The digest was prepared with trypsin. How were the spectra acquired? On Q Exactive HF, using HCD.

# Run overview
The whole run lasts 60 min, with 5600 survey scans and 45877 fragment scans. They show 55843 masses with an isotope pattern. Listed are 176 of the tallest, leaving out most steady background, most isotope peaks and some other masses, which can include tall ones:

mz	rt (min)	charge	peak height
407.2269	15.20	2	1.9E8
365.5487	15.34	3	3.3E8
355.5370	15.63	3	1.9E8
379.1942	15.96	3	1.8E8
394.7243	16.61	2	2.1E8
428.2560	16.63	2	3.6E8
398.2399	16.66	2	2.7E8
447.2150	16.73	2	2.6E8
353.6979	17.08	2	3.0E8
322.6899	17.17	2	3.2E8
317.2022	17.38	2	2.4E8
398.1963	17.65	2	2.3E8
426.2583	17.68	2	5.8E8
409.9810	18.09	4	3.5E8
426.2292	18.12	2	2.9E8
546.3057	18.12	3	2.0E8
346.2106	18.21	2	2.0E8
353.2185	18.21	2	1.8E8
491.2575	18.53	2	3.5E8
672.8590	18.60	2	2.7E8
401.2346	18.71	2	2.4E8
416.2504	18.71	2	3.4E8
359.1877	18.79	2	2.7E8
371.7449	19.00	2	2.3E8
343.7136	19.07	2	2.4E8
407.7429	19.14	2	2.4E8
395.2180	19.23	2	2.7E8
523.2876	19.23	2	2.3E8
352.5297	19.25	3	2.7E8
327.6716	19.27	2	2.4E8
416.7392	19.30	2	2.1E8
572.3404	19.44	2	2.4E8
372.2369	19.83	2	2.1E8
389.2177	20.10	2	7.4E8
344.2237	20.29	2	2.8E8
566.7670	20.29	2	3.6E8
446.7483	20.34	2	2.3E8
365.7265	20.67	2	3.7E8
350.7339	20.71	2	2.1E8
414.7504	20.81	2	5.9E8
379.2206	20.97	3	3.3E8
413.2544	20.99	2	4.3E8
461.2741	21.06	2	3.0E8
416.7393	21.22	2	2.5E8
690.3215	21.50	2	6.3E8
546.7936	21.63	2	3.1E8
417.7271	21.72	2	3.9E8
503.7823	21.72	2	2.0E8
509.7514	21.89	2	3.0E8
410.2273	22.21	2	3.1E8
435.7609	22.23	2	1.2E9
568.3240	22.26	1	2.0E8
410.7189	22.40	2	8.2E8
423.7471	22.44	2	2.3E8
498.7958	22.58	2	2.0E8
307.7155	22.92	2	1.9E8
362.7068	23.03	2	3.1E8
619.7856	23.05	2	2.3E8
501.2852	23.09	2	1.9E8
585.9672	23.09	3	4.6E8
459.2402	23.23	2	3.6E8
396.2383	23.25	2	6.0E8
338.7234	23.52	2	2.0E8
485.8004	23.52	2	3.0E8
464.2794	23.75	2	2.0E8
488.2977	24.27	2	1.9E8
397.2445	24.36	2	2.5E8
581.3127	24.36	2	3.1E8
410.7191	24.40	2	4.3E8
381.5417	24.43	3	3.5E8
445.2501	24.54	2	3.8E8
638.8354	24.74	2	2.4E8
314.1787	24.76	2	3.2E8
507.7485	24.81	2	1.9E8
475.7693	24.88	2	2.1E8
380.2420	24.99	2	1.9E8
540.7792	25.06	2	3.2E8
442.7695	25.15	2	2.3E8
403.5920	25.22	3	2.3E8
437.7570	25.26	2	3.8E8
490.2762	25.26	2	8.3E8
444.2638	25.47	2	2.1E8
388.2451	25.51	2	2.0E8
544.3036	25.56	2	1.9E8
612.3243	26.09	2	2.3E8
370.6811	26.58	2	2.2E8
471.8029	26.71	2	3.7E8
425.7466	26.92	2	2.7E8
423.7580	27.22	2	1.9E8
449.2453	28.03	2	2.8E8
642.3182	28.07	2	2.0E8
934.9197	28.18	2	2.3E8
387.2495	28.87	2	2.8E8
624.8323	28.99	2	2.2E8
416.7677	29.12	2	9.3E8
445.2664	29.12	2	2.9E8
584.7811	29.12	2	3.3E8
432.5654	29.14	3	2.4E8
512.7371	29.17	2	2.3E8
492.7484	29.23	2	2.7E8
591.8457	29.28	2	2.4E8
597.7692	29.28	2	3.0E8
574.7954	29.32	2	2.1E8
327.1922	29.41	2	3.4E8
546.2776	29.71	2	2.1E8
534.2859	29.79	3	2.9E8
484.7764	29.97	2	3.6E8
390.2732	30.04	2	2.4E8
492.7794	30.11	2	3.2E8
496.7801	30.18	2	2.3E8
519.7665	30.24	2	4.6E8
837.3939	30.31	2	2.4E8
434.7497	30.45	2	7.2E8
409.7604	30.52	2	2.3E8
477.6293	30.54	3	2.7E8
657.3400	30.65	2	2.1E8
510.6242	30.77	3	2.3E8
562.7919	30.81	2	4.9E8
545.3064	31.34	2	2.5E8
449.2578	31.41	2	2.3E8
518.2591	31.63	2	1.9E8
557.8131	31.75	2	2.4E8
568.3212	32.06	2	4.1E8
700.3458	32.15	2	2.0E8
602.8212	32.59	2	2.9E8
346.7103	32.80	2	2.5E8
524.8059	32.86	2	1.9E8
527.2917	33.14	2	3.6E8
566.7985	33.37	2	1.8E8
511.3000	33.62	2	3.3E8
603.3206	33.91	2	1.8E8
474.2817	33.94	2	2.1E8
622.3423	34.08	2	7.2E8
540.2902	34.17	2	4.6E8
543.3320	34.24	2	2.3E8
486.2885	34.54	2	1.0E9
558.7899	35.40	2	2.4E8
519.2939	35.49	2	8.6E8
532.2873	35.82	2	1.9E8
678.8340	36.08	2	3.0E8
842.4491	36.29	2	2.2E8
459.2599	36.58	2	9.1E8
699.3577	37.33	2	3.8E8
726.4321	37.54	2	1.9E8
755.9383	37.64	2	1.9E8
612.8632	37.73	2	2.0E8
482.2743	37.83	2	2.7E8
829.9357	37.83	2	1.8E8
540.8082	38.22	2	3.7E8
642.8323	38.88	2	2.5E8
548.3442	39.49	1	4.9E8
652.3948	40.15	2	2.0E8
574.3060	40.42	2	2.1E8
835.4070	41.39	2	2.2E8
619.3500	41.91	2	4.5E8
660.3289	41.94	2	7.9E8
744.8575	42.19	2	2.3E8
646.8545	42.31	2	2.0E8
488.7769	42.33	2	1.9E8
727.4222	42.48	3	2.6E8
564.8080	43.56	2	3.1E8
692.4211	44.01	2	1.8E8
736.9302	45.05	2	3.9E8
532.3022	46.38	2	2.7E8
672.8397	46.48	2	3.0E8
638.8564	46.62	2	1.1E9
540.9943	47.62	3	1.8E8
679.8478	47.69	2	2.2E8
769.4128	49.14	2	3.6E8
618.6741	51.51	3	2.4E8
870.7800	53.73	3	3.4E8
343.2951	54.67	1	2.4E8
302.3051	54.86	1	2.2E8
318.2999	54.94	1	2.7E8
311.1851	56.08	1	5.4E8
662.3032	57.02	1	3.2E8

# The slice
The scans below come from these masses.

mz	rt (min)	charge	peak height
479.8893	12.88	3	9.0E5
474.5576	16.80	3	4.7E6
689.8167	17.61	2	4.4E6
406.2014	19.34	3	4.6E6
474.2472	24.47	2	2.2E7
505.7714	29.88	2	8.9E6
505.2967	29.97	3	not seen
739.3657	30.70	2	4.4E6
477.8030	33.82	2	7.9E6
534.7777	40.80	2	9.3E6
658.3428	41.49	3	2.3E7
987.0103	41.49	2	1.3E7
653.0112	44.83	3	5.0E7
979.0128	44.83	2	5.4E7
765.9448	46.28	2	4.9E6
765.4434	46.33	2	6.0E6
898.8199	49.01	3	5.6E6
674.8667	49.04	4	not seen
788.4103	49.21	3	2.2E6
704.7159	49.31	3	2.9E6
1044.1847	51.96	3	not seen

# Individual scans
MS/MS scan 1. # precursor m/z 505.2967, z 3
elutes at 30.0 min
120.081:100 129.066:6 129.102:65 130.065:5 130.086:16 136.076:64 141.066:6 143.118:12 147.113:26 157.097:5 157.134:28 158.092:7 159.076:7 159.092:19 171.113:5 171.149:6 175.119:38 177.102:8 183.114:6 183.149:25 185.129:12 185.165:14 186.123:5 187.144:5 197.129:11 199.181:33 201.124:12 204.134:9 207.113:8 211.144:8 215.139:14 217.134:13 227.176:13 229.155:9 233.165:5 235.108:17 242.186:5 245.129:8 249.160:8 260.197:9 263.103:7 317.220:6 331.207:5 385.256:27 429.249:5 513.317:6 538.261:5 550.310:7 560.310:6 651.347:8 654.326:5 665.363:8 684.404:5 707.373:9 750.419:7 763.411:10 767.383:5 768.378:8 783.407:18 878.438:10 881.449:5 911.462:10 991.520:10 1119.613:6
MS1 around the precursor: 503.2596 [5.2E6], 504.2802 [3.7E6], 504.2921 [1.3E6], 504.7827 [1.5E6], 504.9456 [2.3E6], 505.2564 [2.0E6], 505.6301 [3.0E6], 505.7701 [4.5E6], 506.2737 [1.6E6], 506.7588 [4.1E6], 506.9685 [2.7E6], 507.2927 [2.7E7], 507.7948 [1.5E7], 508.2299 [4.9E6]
Peaks accounted for: 175.119 y1+, 385.256 y3+, 513.317 y4+, 763.411 y6+, 878.438 y7+, 991.520 y8+, 1119.613 y9+, 560.310 y9++, 185.129 b2+, 158.092 y1-NH3+, 157.134 a2+, 136.076 Y immonium
Peptide call: LAPIKLDSYQPLR, probability 99%

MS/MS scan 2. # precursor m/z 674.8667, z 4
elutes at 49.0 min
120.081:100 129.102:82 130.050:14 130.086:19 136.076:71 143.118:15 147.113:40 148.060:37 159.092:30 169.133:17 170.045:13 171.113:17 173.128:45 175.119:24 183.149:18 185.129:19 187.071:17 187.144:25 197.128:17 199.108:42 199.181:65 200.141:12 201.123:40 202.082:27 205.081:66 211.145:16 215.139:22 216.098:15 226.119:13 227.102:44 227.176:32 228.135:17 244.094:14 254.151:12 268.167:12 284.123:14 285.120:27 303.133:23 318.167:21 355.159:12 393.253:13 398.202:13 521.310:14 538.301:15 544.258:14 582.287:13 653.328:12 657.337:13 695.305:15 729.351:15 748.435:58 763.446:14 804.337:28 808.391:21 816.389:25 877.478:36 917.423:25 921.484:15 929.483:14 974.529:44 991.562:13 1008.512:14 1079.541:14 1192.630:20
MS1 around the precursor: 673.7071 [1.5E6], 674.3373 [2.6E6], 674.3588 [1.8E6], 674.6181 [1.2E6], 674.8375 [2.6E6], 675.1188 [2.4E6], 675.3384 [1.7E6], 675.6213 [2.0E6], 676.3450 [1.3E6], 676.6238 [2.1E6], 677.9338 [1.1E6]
Peaks accounted for: 147.113 y1+, 393.253 y3+, 197.128 y3++, 521.310 y4+, 748.435 y7+, 877.478 y8+, 974.529 y9+, 202.082 b2+, 303.133 b3+, 129.102 y1-H2O+, 130.086 y1-NH3+, 285.120 b3-H2O+, 398.202 b4-H2O+, 216.098 int. SAG, 228.135 int. GAV, 268.167 int. GIP, 284.123 int. PEG, 355.159 int. PEGA, 582.287 int. PEGAVQ, 120.081 F immonium
Peptide call: SNTILASILAEAAHSAGIPEGAVQFVK with an M+2 precursor, probability 90%

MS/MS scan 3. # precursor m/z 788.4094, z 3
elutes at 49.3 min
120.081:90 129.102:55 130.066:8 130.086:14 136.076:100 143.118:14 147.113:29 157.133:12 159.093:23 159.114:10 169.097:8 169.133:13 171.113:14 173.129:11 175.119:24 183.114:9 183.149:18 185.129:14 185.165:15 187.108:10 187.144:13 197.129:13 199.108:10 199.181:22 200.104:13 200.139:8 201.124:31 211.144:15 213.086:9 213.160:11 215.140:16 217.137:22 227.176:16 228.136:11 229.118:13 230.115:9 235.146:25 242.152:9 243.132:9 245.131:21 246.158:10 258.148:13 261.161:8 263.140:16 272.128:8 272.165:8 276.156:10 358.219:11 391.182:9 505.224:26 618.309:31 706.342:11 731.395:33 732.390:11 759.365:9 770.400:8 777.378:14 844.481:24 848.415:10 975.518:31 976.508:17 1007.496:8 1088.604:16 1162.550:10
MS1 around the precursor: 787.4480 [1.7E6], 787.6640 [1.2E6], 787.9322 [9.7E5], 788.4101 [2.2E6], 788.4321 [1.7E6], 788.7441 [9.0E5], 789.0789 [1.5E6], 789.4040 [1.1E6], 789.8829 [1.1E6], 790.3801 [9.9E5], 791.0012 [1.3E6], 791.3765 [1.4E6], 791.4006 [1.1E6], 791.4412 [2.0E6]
Peaks accounted for: 147.113 y1+, 276.156 y2+, 391.182 y3+, 505.224 y4+, 618.309 y5+, 731.395 y6+, 844.481 y7+, 975.518 y8+, 1088.604 y9+, 263.140 b2+, 706.342 b7+, 777.378 b8+, 848.415 b9+, 1162.550 b12+, 129.102 y1-H2O+, 130.086 y1-NH3+, 258.148 y2-H2O+, 130.066 y2-NH3++, 245.131 b2-H2O+, 759.365 b8-H2O+, 235.146 a2+, 199.181 int. II-CO, 200.104 int. AQ, 200.139 int. IN-CO, 201.124 int. DI-CO, 227.176 int. II, 228.136 int. IN, 229.118 int. DI, 358.219 int. IIM, 136.076 Y immonium
Peptide call: VYTAAEAAAQADIIMILINDEK, probability 99%

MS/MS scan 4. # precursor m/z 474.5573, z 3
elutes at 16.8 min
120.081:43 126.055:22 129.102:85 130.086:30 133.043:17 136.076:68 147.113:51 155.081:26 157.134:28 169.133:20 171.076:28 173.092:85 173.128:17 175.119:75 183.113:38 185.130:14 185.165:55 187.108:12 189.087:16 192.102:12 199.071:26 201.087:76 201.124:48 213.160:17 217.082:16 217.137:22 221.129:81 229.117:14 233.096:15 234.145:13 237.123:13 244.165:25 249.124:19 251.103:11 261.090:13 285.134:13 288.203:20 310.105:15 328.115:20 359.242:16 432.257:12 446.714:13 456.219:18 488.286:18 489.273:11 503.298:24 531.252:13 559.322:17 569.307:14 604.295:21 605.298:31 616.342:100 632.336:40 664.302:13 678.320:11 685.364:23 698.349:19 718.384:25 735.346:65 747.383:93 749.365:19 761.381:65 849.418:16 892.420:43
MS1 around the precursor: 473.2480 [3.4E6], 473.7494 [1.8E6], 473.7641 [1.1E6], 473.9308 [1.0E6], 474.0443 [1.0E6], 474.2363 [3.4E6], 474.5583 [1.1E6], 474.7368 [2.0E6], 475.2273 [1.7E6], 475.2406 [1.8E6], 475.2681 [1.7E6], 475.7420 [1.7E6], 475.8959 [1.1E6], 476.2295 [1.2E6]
Peaks accounted for: 175.119 y1+, 432.257 y3+, 503.298 y4+, 632.336 y5+, 761.381 y6+, 892.420 y7+, 446.714 y7++, 217.082 b2+, 199.071 b2-H2O+, 328.115 b3-H2O+, 189.087 a2+
Peptide call: ESEALMEEAKER, probability 99%

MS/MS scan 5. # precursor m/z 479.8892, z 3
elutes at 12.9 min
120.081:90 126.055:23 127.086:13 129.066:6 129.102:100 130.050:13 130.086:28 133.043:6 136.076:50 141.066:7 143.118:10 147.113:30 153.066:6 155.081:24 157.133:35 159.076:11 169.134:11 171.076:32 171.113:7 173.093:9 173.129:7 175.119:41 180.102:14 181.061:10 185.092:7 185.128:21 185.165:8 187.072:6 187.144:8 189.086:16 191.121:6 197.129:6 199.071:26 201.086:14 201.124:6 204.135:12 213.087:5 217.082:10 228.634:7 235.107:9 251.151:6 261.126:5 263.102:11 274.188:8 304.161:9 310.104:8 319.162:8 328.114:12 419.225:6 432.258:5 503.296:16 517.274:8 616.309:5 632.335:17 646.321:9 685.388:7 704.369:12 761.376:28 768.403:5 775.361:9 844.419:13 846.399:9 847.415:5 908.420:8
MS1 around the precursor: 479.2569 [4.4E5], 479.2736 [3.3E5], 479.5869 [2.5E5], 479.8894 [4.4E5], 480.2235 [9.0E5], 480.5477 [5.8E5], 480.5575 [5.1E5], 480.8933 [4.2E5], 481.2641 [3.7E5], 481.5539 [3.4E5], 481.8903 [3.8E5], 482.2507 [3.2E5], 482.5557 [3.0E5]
Against scan 4, the neutral mass is about 16.00 Da heavier. The peaks in common include scan 4's b2+, y1+, y3+, y4+, y5+ and y6+. Moved by the same mass: scan 4's y7+ to 908.420.
Peaks accounted for: 175.119 y1+, 304.161 y2+, 432.258 y3+, 503.296 y4+, 632.335 y5+, 761.376 y6+, 908.420 y7+, 217.082 b2+, 844.419 y7-CH4SO+, 199.071 b2-H2O+, 328.114 b3-H2O+, 189.086 a2+
Peptide call: ESEALM(+15.99)EEAKER, probability 99%

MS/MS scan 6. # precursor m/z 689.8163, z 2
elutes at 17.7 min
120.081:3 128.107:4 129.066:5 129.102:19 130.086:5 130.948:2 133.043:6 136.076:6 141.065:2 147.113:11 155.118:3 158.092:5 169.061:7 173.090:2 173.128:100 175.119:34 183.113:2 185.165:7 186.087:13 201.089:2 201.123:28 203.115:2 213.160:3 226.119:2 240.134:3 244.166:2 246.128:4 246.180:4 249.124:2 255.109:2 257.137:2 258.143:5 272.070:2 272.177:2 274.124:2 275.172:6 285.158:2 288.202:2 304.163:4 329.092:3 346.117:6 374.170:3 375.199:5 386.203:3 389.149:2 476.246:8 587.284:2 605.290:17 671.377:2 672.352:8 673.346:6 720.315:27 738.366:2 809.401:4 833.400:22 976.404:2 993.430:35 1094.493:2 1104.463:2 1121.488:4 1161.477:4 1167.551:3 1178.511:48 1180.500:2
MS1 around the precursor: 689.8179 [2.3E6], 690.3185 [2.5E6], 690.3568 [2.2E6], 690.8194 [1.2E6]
Peaks accounted for: 175.119 y1+, 304.163 y2+, 375.199 y3+, 476.246 y4+, 605.290 y5+, 720.315 y6+, 833.400 y7+, 993.430 y8+, 1121.488 y9+, 1178.511 y10+, 201.123 b2+, 258.143 b3+, 386.203 b4+, 158.092 y1-NH3+, 587.284 y5-H2O+, 976.404 y8-NH3+, 1104.463 y9-NH3+, 1161.477 y10-NH3+, 183.113 b2-H2O+, 240.134 b3-H2O+, 173.128 a2+, 173.090 int. TA, 186.087 int. GQ, 201.089 int. AE, 246.128 int. C(+57.02)L-CO, 274.124 int. C(+57.02)L, 285.158 int. VGQ, 346.117 int. GQC(+57.02), 389.149 int. C(+57.02)LD, 133.043 C(cam) immonium
Peptide call: TVGQC(+57.02)LDETAER, probability 99%

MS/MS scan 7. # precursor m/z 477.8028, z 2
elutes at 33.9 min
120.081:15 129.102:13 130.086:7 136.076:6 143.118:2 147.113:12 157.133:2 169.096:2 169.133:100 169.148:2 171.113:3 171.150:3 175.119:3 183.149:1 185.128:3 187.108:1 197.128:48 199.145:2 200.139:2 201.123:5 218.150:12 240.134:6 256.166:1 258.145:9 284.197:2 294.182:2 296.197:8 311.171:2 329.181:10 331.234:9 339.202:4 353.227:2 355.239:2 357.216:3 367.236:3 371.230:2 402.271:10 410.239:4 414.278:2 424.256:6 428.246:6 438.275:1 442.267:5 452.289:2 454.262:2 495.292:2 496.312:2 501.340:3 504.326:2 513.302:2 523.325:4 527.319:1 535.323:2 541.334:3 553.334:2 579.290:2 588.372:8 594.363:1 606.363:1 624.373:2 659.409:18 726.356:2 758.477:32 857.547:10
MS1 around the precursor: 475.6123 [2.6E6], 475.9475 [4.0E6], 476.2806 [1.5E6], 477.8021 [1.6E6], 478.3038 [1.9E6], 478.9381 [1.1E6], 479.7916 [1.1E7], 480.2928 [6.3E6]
Peaks accounted for: 147.113 y1+, 218.150 y2+, 331.234 y3+, 402.271 y4+, 501.340 y5+, 588.372 y6+, 659.409 y7+, 758.477 y8+, 857.547 y9+, 197.128 b2+, 296.197 b3+, 367.236 b4+, 454.262 b5+, 553.334 b6+, 624.373 b7+, 129.102 y1-H2O+, 130.086 y1-NH3+, 200.139 y2-H2O+, 201.123 y2-NH3+, 371.230 y8-NH3++, 535.323 b6-H2O+, 606.363 b7-H2O+, 169.133 a2+, 143.118 int. VA-CO, 157.133 int. AL-CO, 169.096 int. SV-H2O, 171.113 int. VA, 171.150 int. VV-CO, 185.128 int. AL, 187.108 int. SV, 199.145 int. VV, 240.134 int. VAS-H2O, 256.166 int. ALA, 258.145 int. VAS, 284.197 int. VAL, 329.181 int. ASVA, 357.216 int. VVAS
Peptide call: PVVASVALAK, probability 99%

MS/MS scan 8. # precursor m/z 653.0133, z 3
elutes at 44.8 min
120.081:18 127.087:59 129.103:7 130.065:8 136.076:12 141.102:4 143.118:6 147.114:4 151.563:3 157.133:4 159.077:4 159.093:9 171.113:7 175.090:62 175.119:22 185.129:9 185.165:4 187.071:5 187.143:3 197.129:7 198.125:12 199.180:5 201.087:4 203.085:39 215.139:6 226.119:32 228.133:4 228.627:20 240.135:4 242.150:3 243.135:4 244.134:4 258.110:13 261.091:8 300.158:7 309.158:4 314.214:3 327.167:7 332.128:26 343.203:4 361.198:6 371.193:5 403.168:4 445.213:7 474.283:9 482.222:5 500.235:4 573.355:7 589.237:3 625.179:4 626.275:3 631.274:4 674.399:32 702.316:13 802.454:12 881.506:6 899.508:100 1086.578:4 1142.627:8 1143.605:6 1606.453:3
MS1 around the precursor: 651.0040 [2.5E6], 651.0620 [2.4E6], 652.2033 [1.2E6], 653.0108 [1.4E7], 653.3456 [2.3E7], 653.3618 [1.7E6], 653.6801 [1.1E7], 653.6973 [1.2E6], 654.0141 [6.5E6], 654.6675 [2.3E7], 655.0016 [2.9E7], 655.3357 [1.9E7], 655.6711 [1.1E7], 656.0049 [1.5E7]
Peaks accounted for: 175.119 y1+, 361.198 y2+, 474.283 y3+, 573.355 y4+, 674.399 y5+, 802.454 y6+, 899.508 y7+, 1142.627 y10+, 332.128 b3+, 445.213 b4+, 631.274 b6+, 702.316 b7+, 881.506 y7-H2O+, 242.150 int. ALG, 258.110 int. ADA, 300.158 int. IAD, 309.158 int. PQT-H2O, 327.167 int. PQT, 371.193 int. IADA, 159.093 W immonium
Peptide call: GME(+14.02)IADALGSVPQTVLWR, probability 50%

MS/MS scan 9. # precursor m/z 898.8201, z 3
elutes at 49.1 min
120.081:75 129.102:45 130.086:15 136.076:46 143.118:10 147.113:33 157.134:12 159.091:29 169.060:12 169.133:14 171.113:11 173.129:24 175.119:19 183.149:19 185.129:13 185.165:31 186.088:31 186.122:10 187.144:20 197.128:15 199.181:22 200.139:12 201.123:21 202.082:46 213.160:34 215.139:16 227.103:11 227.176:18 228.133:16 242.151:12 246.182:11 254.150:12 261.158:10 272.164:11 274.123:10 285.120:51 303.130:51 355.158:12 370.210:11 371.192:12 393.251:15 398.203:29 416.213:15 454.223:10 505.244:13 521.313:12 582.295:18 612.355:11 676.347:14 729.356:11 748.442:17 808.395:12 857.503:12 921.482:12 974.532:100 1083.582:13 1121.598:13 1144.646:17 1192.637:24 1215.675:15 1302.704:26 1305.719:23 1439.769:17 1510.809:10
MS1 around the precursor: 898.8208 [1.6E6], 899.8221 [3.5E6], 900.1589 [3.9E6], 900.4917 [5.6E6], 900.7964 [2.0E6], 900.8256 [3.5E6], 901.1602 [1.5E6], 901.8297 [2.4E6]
Peaks accounted for: 147.113 y1+, 246.182 y2+, 393.251 y3+, 197.128 y3++, 521.313 y4+, 261.158 y4++, 748.442 y7+, 974.532 y9+, 1144.646 y11+, 1215.675 y12+, 1302.704 y13+, 1439.769 y14+, 1510.809 y15+, 1083.582 y22++, 202.082 b2+, 303.130 b3+, 416.213 b4+, 129.102 y1-H2O+, 130.086 y1-NH3+, 285.120 b3-H2O+, 398.203 b4-H2O+, 143.118 int. GI-CO, 157.134 int. LA-CO, 171.113 int. GI, 173.129 int. SI-CO, 185.129 int. LA, 187.144 int. TI-CO, 199.181 int. IL-CO, 200.139 int. VQ-CO, 201.123 int. SI, 215.139 int. TI, 227.103 int. PE, 227.176 int. IL, 228.133 int. VQ, 242.151 int. AGI, 120.081 F immonium
Peptide call: SNTILASILAEAAHSAGIPEGAVQFVK, probability 99%

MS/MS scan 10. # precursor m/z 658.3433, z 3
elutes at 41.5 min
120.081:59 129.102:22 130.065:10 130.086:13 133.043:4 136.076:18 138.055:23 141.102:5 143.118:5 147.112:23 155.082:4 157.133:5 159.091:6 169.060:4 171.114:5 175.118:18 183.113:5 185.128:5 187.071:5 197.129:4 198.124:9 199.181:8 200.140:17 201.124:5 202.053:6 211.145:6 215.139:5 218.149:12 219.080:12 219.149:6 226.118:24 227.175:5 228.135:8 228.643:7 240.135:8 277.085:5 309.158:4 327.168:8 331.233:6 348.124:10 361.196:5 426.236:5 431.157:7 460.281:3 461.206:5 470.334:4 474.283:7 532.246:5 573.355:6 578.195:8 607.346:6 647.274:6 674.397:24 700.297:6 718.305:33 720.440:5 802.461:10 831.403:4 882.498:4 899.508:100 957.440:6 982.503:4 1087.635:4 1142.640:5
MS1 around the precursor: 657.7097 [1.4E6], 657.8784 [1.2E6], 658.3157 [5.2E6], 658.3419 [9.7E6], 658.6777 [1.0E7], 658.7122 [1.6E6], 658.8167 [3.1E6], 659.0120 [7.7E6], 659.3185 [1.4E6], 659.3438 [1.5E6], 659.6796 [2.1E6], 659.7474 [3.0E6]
Peaks accounted for: 175.118 y1+, 361.196 y2+, 474.283 y3+, 573.355 y4+, 674.397 y5+, 802.461 y6+, 899.508 y7+, 1142.640 y10+, 348.124 b3+, 461.206 b4+, 532.246 b5+, 647.274 b6+, 718.305 b7+, 831.403 b8+, 882.498 y7-NH3+, 700.297 b7-H2O+, 957.440 b10-H2O+, 309.158 int. PQT-H2O, 327.168 int. PQT, 426.236 int. VPQT, 159.091 W immonium
Peptide call: GM(+15.99)E(+14.02)IADALGSVPQTVLWR, probability 40%

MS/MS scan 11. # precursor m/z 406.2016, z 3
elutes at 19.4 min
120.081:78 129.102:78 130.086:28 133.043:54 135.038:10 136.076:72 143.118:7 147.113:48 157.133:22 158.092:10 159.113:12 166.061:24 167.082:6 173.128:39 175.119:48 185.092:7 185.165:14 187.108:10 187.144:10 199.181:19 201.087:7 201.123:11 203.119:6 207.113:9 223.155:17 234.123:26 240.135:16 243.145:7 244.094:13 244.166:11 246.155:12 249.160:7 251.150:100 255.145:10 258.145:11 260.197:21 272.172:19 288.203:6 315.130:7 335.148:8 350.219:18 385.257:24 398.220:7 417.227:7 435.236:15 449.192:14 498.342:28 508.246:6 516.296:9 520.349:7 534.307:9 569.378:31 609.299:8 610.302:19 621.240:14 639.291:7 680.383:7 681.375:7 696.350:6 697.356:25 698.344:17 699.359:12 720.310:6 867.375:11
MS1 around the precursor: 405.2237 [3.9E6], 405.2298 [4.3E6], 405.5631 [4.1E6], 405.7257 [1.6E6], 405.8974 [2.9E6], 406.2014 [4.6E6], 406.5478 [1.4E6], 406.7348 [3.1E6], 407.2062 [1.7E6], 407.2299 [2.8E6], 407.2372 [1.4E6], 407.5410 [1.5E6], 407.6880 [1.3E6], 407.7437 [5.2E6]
Peaks accounted for: 175.119 y1+, 335.148 y2+, 449.192 y3+, 621.240 y5+, 720.310 y6+, 867.375 y7+, 350.219 b3+, 158.092 y1-NH3+, 185.165 a2+, 120.081 F immonium, 133.043 C(cam) immonium
Peptide call: VLHFVGDNC(+57.02)R, probability 99%

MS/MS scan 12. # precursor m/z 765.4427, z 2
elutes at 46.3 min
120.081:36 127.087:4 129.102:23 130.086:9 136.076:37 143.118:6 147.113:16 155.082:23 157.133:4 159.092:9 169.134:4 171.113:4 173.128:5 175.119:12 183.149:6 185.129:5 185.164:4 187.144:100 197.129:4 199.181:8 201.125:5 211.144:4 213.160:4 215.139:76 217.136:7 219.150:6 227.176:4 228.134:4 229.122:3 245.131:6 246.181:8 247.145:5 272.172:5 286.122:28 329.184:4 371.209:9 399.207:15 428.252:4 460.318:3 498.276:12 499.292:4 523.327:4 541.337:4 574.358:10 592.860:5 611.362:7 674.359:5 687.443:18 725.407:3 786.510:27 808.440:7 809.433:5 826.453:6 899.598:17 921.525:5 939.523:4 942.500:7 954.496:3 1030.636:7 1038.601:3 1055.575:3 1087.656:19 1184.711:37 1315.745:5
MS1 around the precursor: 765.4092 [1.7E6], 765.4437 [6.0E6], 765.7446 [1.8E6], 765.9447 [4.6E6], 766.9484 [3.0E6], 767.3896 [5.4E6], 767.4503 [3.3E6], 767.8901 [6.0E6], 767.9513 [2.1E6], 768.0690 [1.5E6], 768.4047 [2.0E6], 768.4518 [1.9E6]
Peaks accounted for: 147.113 y1+, 246.181 y2+, 460.318 y4+, 574.358 y5+, 687.443 y6+, 786.510 y7+, 899.598 y8+, 1030.636 y9+, 1087.656 y10+, 1184.711 y11+, 592.860 y11++, 1315.745 y12+, 215.139 b2+, 129.102 y1-H2O+, 130.086 y1-NH3+, 197.129 b2-H2O+, 187.144 a2+, 127.087 int. PG-CO, 155.082 int. PG, 185.164 int. IV-CO, 213.160 int. IV, 217.136 int. IM-CO, 228.134 int. LN, 245.131 int. IM, 286.122 int. MPG, 329.184 int. LNT, 399.207 int. IMPG, 428.252 int. VLNT, 498.276 int. PGMIV, 611.362 int. PGMIVL
Peptide call: TIMPGMIVLNTIVK, probability 99%

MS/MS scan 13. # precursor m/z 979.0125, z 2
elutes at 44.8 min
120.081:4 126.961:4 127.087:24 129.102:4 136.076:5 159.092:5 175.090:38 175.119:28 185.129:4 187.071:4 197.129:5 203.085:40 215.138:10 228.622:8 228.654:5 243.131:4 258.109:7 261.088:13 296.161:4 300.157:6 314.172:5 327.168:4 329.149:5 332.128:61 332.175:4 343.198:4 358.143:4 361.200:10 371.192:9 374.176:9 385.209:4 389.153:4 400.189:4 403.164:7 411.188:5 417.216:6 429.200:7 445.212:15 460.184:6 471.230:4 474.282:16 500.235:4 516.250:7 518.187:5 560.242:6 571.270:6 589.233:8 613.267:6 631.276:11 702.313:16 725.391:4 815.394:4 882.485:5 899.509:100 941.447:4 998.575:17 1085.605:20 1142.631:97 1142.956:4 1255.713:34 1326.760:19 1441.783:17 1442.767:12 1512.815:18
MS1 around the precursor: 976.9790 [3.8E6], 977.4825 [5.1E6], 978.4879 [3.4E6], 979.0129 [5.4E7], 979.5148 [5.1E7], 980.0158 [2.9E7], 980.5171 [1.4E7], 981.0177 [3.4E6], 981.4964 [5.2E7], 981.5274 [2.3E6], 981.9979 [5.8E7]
Peaks accounted for: 175.119 y1+, 361.200 y2+, 474.282 y3+, 899.509 y7+, 998.575 y8+, 1085.605 y9+, 1142.631 y10+, 1255.713 y11+, 1326.760 y12+, 1441.783 y13+, 1512.815 y14+, 332.128 b3+, 445.212 b4+, 516.250 b5+, 631.276 b6+, 702.313 b7+, 815.394 b8+, 882.485 y7-NH3+, 613.267 b6-H2O+, 941.447 b10-H2O+, 417.216 a4+, 185.129 int. IA, 187.071 int. AD, 197.129 int. VP, 258.109 int. ADA, 300.157 int. IAD, 327.168 int. PQT, 371.192 int. IADA, 159.092 W immonium
Peptide call: GME(+14.02)IADALGSVPQTVLWR, probability 45%

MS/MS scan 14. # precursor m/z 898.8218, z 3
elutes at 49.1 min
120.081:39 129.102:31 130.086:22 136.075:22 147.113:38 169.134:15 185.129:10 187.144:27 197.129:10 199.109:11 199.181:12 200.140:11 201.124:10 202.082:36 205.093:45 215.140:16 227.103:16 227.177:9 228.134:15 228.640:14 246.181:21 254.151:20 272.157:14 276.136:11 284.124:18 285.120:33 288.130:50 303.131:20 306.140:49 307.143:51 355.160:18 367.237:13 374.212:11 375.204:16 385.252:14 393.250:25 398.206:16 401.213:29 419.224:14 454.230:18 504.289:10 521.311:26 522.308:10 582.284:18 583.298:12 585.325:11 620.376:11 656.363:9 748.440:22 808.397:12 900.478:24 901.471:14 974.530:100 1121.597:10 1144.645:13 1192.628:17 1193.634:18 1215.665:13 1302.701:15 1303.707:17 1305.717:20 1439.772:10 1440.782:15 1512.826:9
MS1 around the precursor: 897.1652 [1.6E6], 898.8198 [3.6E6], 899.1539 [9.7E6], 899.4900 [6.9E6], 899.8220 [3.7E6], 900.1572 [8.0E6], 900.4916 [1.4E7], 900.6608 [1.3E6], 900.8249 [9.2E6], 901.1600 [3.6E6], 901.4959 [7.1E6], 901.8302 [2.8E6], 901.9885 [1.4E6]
The same precursor as scan 9 and at about the same time. The peaks in common include that scan's y3++, y4+, y7+, y9+, y11+, y12+, y13+ and y14+.
Peaks accounted for: 147.113 y1+, 246.181 y2+, 393.250 y3+, 197.129 y3++, 521.311 y4+, 620.376 y5+, 748.440 y7+, 974.530 y9+, 1144.645 y11+, 1215.665 y12+, 1302.701 y13+, 1439.772 y14+, 202.082 b2+, 303.131 b3+, 129.102 y1-H2O+, 130.086 y1-NH3+, 504.289 y4-NH3+, 285.120 b3-H2O+, 398.206 b4-H2O+, 583.298 b6-NH3+, 900.478 b19-H2O++, 228.134 int. GAV, 284.124 int. PEG, 355.160 int. PEGA, 375.204 int. VQF, 454.230 int. PEGAV, 582.284 int. PEGAVQ, 120.081 F immonium, 1303.707 y13+ M+1, 1440.782 y14+ M+1
Peptide call: SNTILASILAEAAHSAGIPEGAVQFVK, probability 99%

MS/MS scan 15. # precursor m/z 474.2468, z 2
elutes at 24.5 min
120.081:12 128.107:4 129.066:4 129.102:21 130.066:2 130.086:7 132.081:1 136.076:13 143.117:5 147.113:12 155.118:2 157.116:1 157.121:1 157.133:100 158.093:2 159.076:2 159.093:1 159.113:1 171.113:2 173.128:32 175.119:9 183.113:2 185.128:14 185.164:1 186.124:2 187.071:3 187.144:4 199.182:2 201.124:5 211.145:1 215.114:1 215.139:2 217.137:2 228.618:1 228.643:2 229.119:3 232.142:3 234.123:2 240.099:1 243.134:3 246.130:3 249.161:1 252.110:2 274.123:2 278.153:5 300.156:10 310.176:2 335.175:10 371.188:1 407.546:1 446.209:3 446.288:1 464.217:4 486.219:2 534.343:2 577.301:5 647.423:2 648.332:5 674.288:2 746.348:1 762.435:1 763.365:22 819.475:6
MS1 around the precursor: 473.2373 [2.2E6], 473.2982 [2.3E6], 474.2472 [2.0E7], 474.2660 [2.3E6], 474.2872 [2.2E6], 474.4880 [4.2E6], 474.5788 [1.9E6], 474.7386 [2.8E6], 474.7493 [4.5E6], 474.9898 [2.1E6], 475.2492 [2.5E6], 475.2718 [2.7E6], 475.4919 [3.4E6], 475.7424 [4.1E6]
Peaks accounted for: 147.113 y1+, 278.153 y2+, 335.175 y3+, 464.217 y4+, 577.301 y5+, 648.332 y6+, 763.365 y7+, 185.128 b2+, 300.156 b3+, 129.102 y1-H2O+, 130.086 y1-NH3+, 446.209 y4-H2O+, 157.133 a2+, 159.076 int. DA-CO, 187.071 int. DA, 201.124 int. ID-CO, 215.139 int. LE-CO, 229.119 int. ID, 243.134 int. LE
Peptide call: AIDALEGMK, probability 99%

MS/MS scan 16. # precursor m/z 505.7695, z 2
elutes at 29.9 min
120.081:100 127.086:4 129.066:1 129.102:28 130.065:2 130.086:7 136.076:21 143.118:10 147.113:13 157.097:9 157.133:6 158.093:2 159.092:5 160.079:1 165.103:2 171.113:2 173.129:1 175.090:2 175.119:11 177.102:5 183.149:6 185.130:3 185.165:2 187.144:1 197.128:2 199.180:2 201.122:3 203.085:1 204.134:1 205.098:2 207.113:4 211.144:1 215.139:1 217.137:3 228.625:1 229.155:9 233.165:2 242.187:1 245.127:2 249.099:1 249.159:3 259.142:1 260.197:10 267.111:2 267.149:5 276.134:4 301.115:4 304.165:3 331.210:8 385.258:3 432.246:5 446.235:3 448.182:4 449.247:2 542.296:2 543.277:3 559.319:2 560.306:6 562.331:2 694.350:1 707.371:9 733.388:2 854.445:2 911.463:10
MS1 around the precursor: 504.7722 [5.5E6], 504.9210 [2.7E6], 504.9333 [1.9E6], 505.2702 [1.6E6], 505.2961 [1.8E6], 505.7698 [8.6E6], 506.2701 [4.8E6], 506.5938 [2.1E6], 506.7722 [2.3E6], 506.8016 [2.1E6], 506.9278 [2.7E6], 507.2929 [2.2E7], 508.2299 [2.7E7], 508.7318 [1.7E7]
Peaks accounted for: 147.113 y1+, 260.197 y2+, 432.246 y4+, 560.306 y5+, 707.371 y6+, 854.445 y7+, 911.463 y8+, 157.097 b2+, 304.165 b3+, 130.086 y1-NH3+, 242.187 y2-H2O+, 542.296 y5-H2O+, 543.277 y5-NH3+, 129.102 a2+, 177.102 int. GF-CO, 205.098 int. GF, 276.134 int. FQ, 301.115 int. QGD, 448.182 int. FQGD, 120.081 F immonium
Peptide call: VGFFQGDIK, probability 99%

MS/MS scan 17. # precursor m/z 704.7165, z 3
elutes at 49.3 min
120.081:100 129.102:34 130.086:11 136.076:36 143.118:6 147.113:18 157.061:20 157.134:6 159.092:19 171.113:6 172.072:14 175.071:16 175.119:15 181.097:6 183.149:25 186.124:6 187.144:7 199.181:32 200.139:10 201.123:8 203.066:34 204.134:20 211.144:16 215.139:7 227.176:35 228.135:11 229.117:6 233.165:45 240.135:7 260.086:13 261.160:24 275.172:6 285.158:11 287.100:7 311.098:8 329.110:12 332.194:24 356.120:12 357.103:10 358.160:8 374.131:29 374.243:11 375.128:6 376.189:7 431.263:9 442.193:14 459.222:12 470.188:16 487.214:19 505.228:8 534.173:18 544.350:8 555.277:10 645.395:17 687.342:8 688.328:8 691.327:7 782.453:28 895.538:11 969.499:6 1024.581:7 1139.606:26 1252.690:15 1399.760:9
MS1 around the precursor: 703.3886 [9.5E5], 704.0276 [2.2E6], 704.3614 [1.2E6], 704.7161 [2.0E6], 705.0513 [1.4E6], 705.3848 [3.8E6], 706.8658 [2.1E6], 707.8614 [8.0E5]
Peaks accounted for: 147.113 y1+, 204.134 y2+, 275.172 y3+, 332.194 y4+, 431.263 y5+, 544.350 y6+, 645.395 y7+, 782.453 y8+, 895.538 y9+, 1024.581 y10+, 1139.606 y11+, 1252.690 y12+, 1399.760 y13+, 203.066 b2+, 260.086 b3+, 374.131 b4+, 487.214 b5+, 129.102 y1-H2O+, 130.086 y1-NH3+, 186.124 y2-H2O+, 356.120 b4-H2O+, 357.103 b4-NH3+, 470.188 b5-NH3+, 175.071 a2+, 459.222 a5+, 172.072 int. GN, 187.144 int. TL-CO, 199.181 int. II-CO, 200.139 int. NI-CO, 201.123 int. ID-CO, 215.139 int. TL, 227.176 int. II, 228.135 int. NI, 229.117 int. ID, 233.165 int. LF-CO, 261.160 int. LF, 285.158 int. GNI, 287.100 int. DGN, 358.160 int. IDE, 374.243 int. ILF, 376.189 int. FID, 505.228 int. FIDE, 120.081 F immonium
Peptide call: SDGNIILFIDEIHTLVGAGK, probability 99%

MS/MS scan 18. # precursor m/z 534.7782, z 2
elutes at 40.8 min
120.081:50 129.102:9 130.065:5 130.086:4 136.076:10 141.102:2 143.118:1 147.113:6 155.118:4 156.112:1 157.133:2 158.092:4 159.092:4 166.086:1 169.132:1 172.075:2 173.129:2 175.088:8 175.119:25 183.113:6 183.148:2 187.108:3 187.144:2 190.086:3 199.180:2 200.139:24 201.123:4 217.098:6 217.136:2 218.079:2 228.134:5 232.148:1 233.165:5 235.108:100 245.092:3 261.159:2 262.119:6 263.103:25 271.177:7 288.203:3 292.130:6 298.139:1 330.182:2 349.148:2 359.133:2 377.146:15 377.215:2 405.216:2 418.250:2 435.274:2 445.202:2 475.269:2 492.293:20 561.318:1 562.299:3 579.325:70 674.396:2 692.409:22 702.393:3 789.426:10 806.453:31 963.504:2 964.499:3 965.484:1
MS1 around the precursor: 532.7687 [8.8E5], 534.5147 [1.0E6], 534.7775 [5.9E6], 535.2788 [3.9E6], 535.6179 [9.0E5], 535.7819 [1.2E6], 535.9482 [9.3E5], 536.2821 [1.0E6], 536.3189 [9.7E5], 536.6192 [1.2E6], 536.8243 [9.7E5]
Peaks accounted for: 175.119 y1+, 288.203 y2+, 435.274 y3+, 492.293 y4+, 579.325 y5+, 692.409 y6+, 806.453 y7+, 263.103 b2+, 377.146 b3+, 158.092 y1-NH3+, 271.177 y2-NH3+, 475.269 y4-NH3+, 561.318 y5-H2O+, 562.299 y5-NH3+, 674.396 y6-H2O+, 789.426 y7-NH3+, 245.092 b2-H2O+, 359.133 b3-H2O+, 235.108 a2+, 349.148 a3+, 173.129 int. IS-CO, 183.113 int. IS-H2O, 200.139 int. NI-CO, 201.123 int. IS, 228.134 int. NI, 233.165 int. FI-CO, 261.159 int. FI, 262.119 int. FN, 292.130 int. SGF, 405.216 int. ISGF, 120.081 F immonium
Peptide call: DFNISGFIR, probability 99%

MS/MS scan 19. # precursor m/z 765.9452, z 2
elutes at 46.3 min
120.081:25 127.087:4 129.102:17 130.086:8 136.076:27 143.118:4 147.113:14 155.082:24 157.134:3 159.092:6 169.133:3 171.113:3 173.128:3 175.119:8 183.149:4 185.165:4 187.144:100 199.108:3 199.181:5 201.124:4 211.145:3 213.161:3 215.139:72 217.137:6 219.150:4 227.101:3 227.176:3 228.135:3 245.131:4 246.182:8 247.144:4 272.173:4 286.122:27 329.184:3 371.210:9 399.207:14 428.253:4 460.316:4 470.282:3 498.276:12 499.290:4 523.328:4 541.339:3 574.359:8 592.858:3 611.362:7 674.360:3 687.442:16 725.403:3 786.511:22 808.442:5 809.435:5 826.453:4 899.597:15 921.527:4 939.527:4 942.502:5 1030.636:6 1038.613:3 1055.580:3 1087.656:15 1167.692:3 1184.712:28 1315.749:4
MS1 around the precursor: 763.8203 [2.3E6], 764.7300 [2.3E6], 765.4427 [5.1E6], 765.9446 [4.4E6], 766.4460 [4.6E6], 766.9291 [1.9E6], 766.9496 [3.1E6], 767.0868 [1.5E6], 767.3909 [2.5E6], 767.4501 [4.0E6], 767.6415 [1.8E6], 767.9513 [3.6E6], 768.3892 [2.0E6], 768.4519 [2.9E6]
Peaks accounted for: 147.113 y1+, 246.182 y2+, 460.316 y4+, 574.359 y5+, 687.442 y6+, 786.511 y7+, 899.597 y8+, 1030.636 y9+, 1087.656 y10+, 1184.712 y11+, 592.858 y11++, 1315.749 y12+, 215.139 b2+, 129.102 y1-H2O+, 130.086 y1-NH3+, 1167.692 y11-NH3+, 187.144 a2+, 127.087 int. PG-CO, 155.082 int. PG, 185.165 int. IV-CO, 213.161 int. IV, 217.137 int. IM-CO, 228.135 int. LN, 245.131 int. IM, 286.122 int. MPG, 329.184 int. LNT, 399.207 int. IMPG, 428.253 int. VLNT, 498.276 int. PGMIV, 611.362 int. PGMIVL
Peptide call: TIMPGMIVLNTIVK with an M+1 precursor, probability 99%

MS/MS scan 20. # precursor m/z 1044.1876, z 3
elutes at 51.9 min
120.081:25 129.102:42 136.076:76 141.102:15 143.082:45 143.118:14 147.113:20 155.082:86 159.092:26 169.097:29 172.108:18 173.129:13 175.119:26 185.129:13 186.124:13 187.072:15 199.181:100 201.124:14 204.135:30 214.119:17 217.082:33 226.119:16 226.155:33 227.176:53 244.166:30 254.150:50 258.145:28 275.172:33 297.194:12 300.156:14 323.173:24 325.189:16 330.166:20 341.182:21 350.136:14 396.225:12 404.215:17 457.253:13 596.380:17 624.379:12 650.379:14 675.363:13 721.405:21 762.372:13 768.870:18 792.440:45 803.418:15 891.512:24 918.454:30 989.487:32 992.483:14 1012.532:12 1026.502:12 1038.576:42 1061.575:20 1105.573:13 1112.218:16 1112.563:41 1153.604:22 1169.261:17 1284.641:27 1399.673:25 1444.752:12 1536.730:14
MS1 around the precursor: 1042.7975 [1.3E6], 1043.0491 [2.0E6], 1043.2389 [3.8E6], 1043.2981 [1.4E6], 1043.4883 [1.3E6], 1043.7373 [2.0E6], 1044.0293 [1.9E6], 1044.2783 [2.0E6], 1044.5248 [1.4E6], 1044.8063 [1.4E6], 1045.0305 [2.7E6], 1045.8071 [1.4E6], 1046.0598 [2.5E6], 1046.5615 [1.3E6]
Peaks accounted for: 147.113 y1+, 244.166 y2+, 1444.752 y13+, 185.129 b2+, 129.102 y1-H2O+, 226.155 y2-H2O+, 1399.673 y26-NH3++, 120.081 F immonium
Peptide call: IAETPAGMLNC(+57.02)IGLENPGVDAFIC(+57.02)DILPK with an M+2 precursor, probability 35%; alternatively AAAC(+57.02)AC(+57.02)AVGAPGSSFAPHFFARERLPAALR with an M+1 precursor, probability 15%
Another sequence also explains some of the peaks.

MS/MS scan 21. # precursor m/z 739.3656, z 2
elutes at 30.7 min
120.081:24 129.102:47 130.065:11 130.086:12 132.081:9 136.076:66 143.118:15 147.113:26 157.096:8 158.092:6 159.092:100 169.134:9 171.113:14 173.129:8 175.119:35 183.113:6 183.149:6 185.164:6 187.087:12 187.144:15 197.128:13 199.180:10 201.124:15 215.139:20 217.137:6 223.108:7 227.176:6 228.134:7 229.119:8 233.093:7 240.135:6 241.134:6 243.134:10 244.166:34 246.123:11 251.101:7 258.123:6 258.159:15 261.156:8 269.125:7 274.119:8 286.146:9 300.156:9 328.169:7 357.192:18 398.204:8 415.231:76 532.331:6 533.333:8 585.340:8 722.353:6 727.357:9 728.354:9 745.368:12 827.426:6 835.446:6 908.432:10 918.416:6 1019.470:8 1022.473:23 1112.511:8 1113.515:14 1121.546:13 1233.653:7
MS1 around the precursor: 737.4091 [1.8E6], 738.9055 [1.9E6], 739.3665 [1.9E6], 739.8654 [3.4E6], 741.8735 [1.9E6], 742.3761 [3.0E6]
Peaks accounted for: 147.113 y1+, 918.416 y8+, 1019.470 y9+, 215.139 b2+, 129.102 y1-H2O+, 130.086 y1-NH3+, 201.124 y2-NH3+, 197.128 b2-H2O+, 328.169 b3-H2O+, 187.144 a2+, 136.076 Y immonium
Peptide call: ITMLTAYDYSTAK, probability 90%

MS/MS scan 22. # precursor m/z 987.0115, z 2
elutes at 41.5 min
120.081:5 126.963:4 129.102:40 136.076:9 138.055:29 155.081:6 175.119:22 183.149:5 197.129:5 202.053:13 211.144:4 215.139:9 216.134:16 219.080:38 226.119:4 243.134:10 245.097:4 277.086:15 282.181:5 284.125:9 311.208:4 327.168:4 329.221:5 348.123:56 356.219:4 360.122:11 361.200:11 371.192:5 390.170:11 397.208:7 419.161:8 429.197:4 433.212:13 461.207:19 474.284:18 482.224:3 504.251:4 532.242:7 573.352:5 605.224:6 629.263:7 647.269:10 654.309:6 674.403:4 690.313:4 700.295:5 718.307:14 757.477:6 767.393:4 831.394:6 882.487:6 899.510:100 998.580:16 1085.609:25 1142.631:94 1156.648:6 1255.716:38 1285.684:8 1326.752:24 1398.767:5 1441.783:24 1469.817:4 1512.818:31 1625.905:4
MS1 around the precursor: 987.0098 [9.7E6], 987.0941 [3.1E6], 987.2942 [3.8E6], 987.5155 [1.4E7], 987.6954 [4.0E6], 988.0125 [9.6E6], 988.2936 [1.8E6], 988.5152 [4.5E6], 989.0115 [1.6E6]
Peaks accounted for: no ion series assigned
Peptide call: none found

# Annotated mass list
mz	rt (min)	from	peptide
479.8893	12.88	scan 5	ESEALM(+15.99)EEAKER
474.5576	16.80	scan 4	ESEALMEEAKER
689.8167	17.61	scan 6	TVGQC(+57.02)LDETAER
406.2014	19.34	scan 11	VLHFVGDNC(+57.02)R
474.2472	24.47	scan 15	AIDALEGMK
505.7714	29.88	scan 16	VGFFQGDIK
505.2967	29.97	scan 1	LAPIKLDSYQPLR
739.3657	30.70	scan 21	ITMLTAYDYSTAK
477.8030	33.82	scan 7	PVVASVALAK
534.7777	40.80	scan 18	DFNISGFIR
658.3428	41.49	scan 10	GM(+15.99)E(+14.02)IADALGSVPQTVLWR (only a guess)
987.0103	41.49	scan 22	unknown
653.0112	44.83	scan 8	GME(+14.02)IADALGSVPQTVLWR (only a guess)
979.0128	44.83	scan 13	GME(+14.02)IADALGSVPQTVLWR (only a guess)
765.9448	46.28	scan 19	TIMPGMIVLNTIVK with an M+1 precursor
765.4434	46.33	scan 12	TIMPGMIVLNTIVK
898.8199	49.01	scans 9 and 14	SNTILASILAEAAHSAGIPEGAVQFVK
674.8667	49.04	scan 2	SNTILASILAEAAHSAGIPEGAVQFVK with an M+2 precursor
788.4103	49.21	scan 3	VYTAAEAAAQADIIMILINDEK
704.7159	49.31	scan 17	SDGNIILFIDEIHTLVGAGK
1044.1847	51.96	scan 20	IAETPAGMLNC(+57.02)IGLENPGVDAFIC(+57.02)DILPK with an M+2 precursor (only a guess)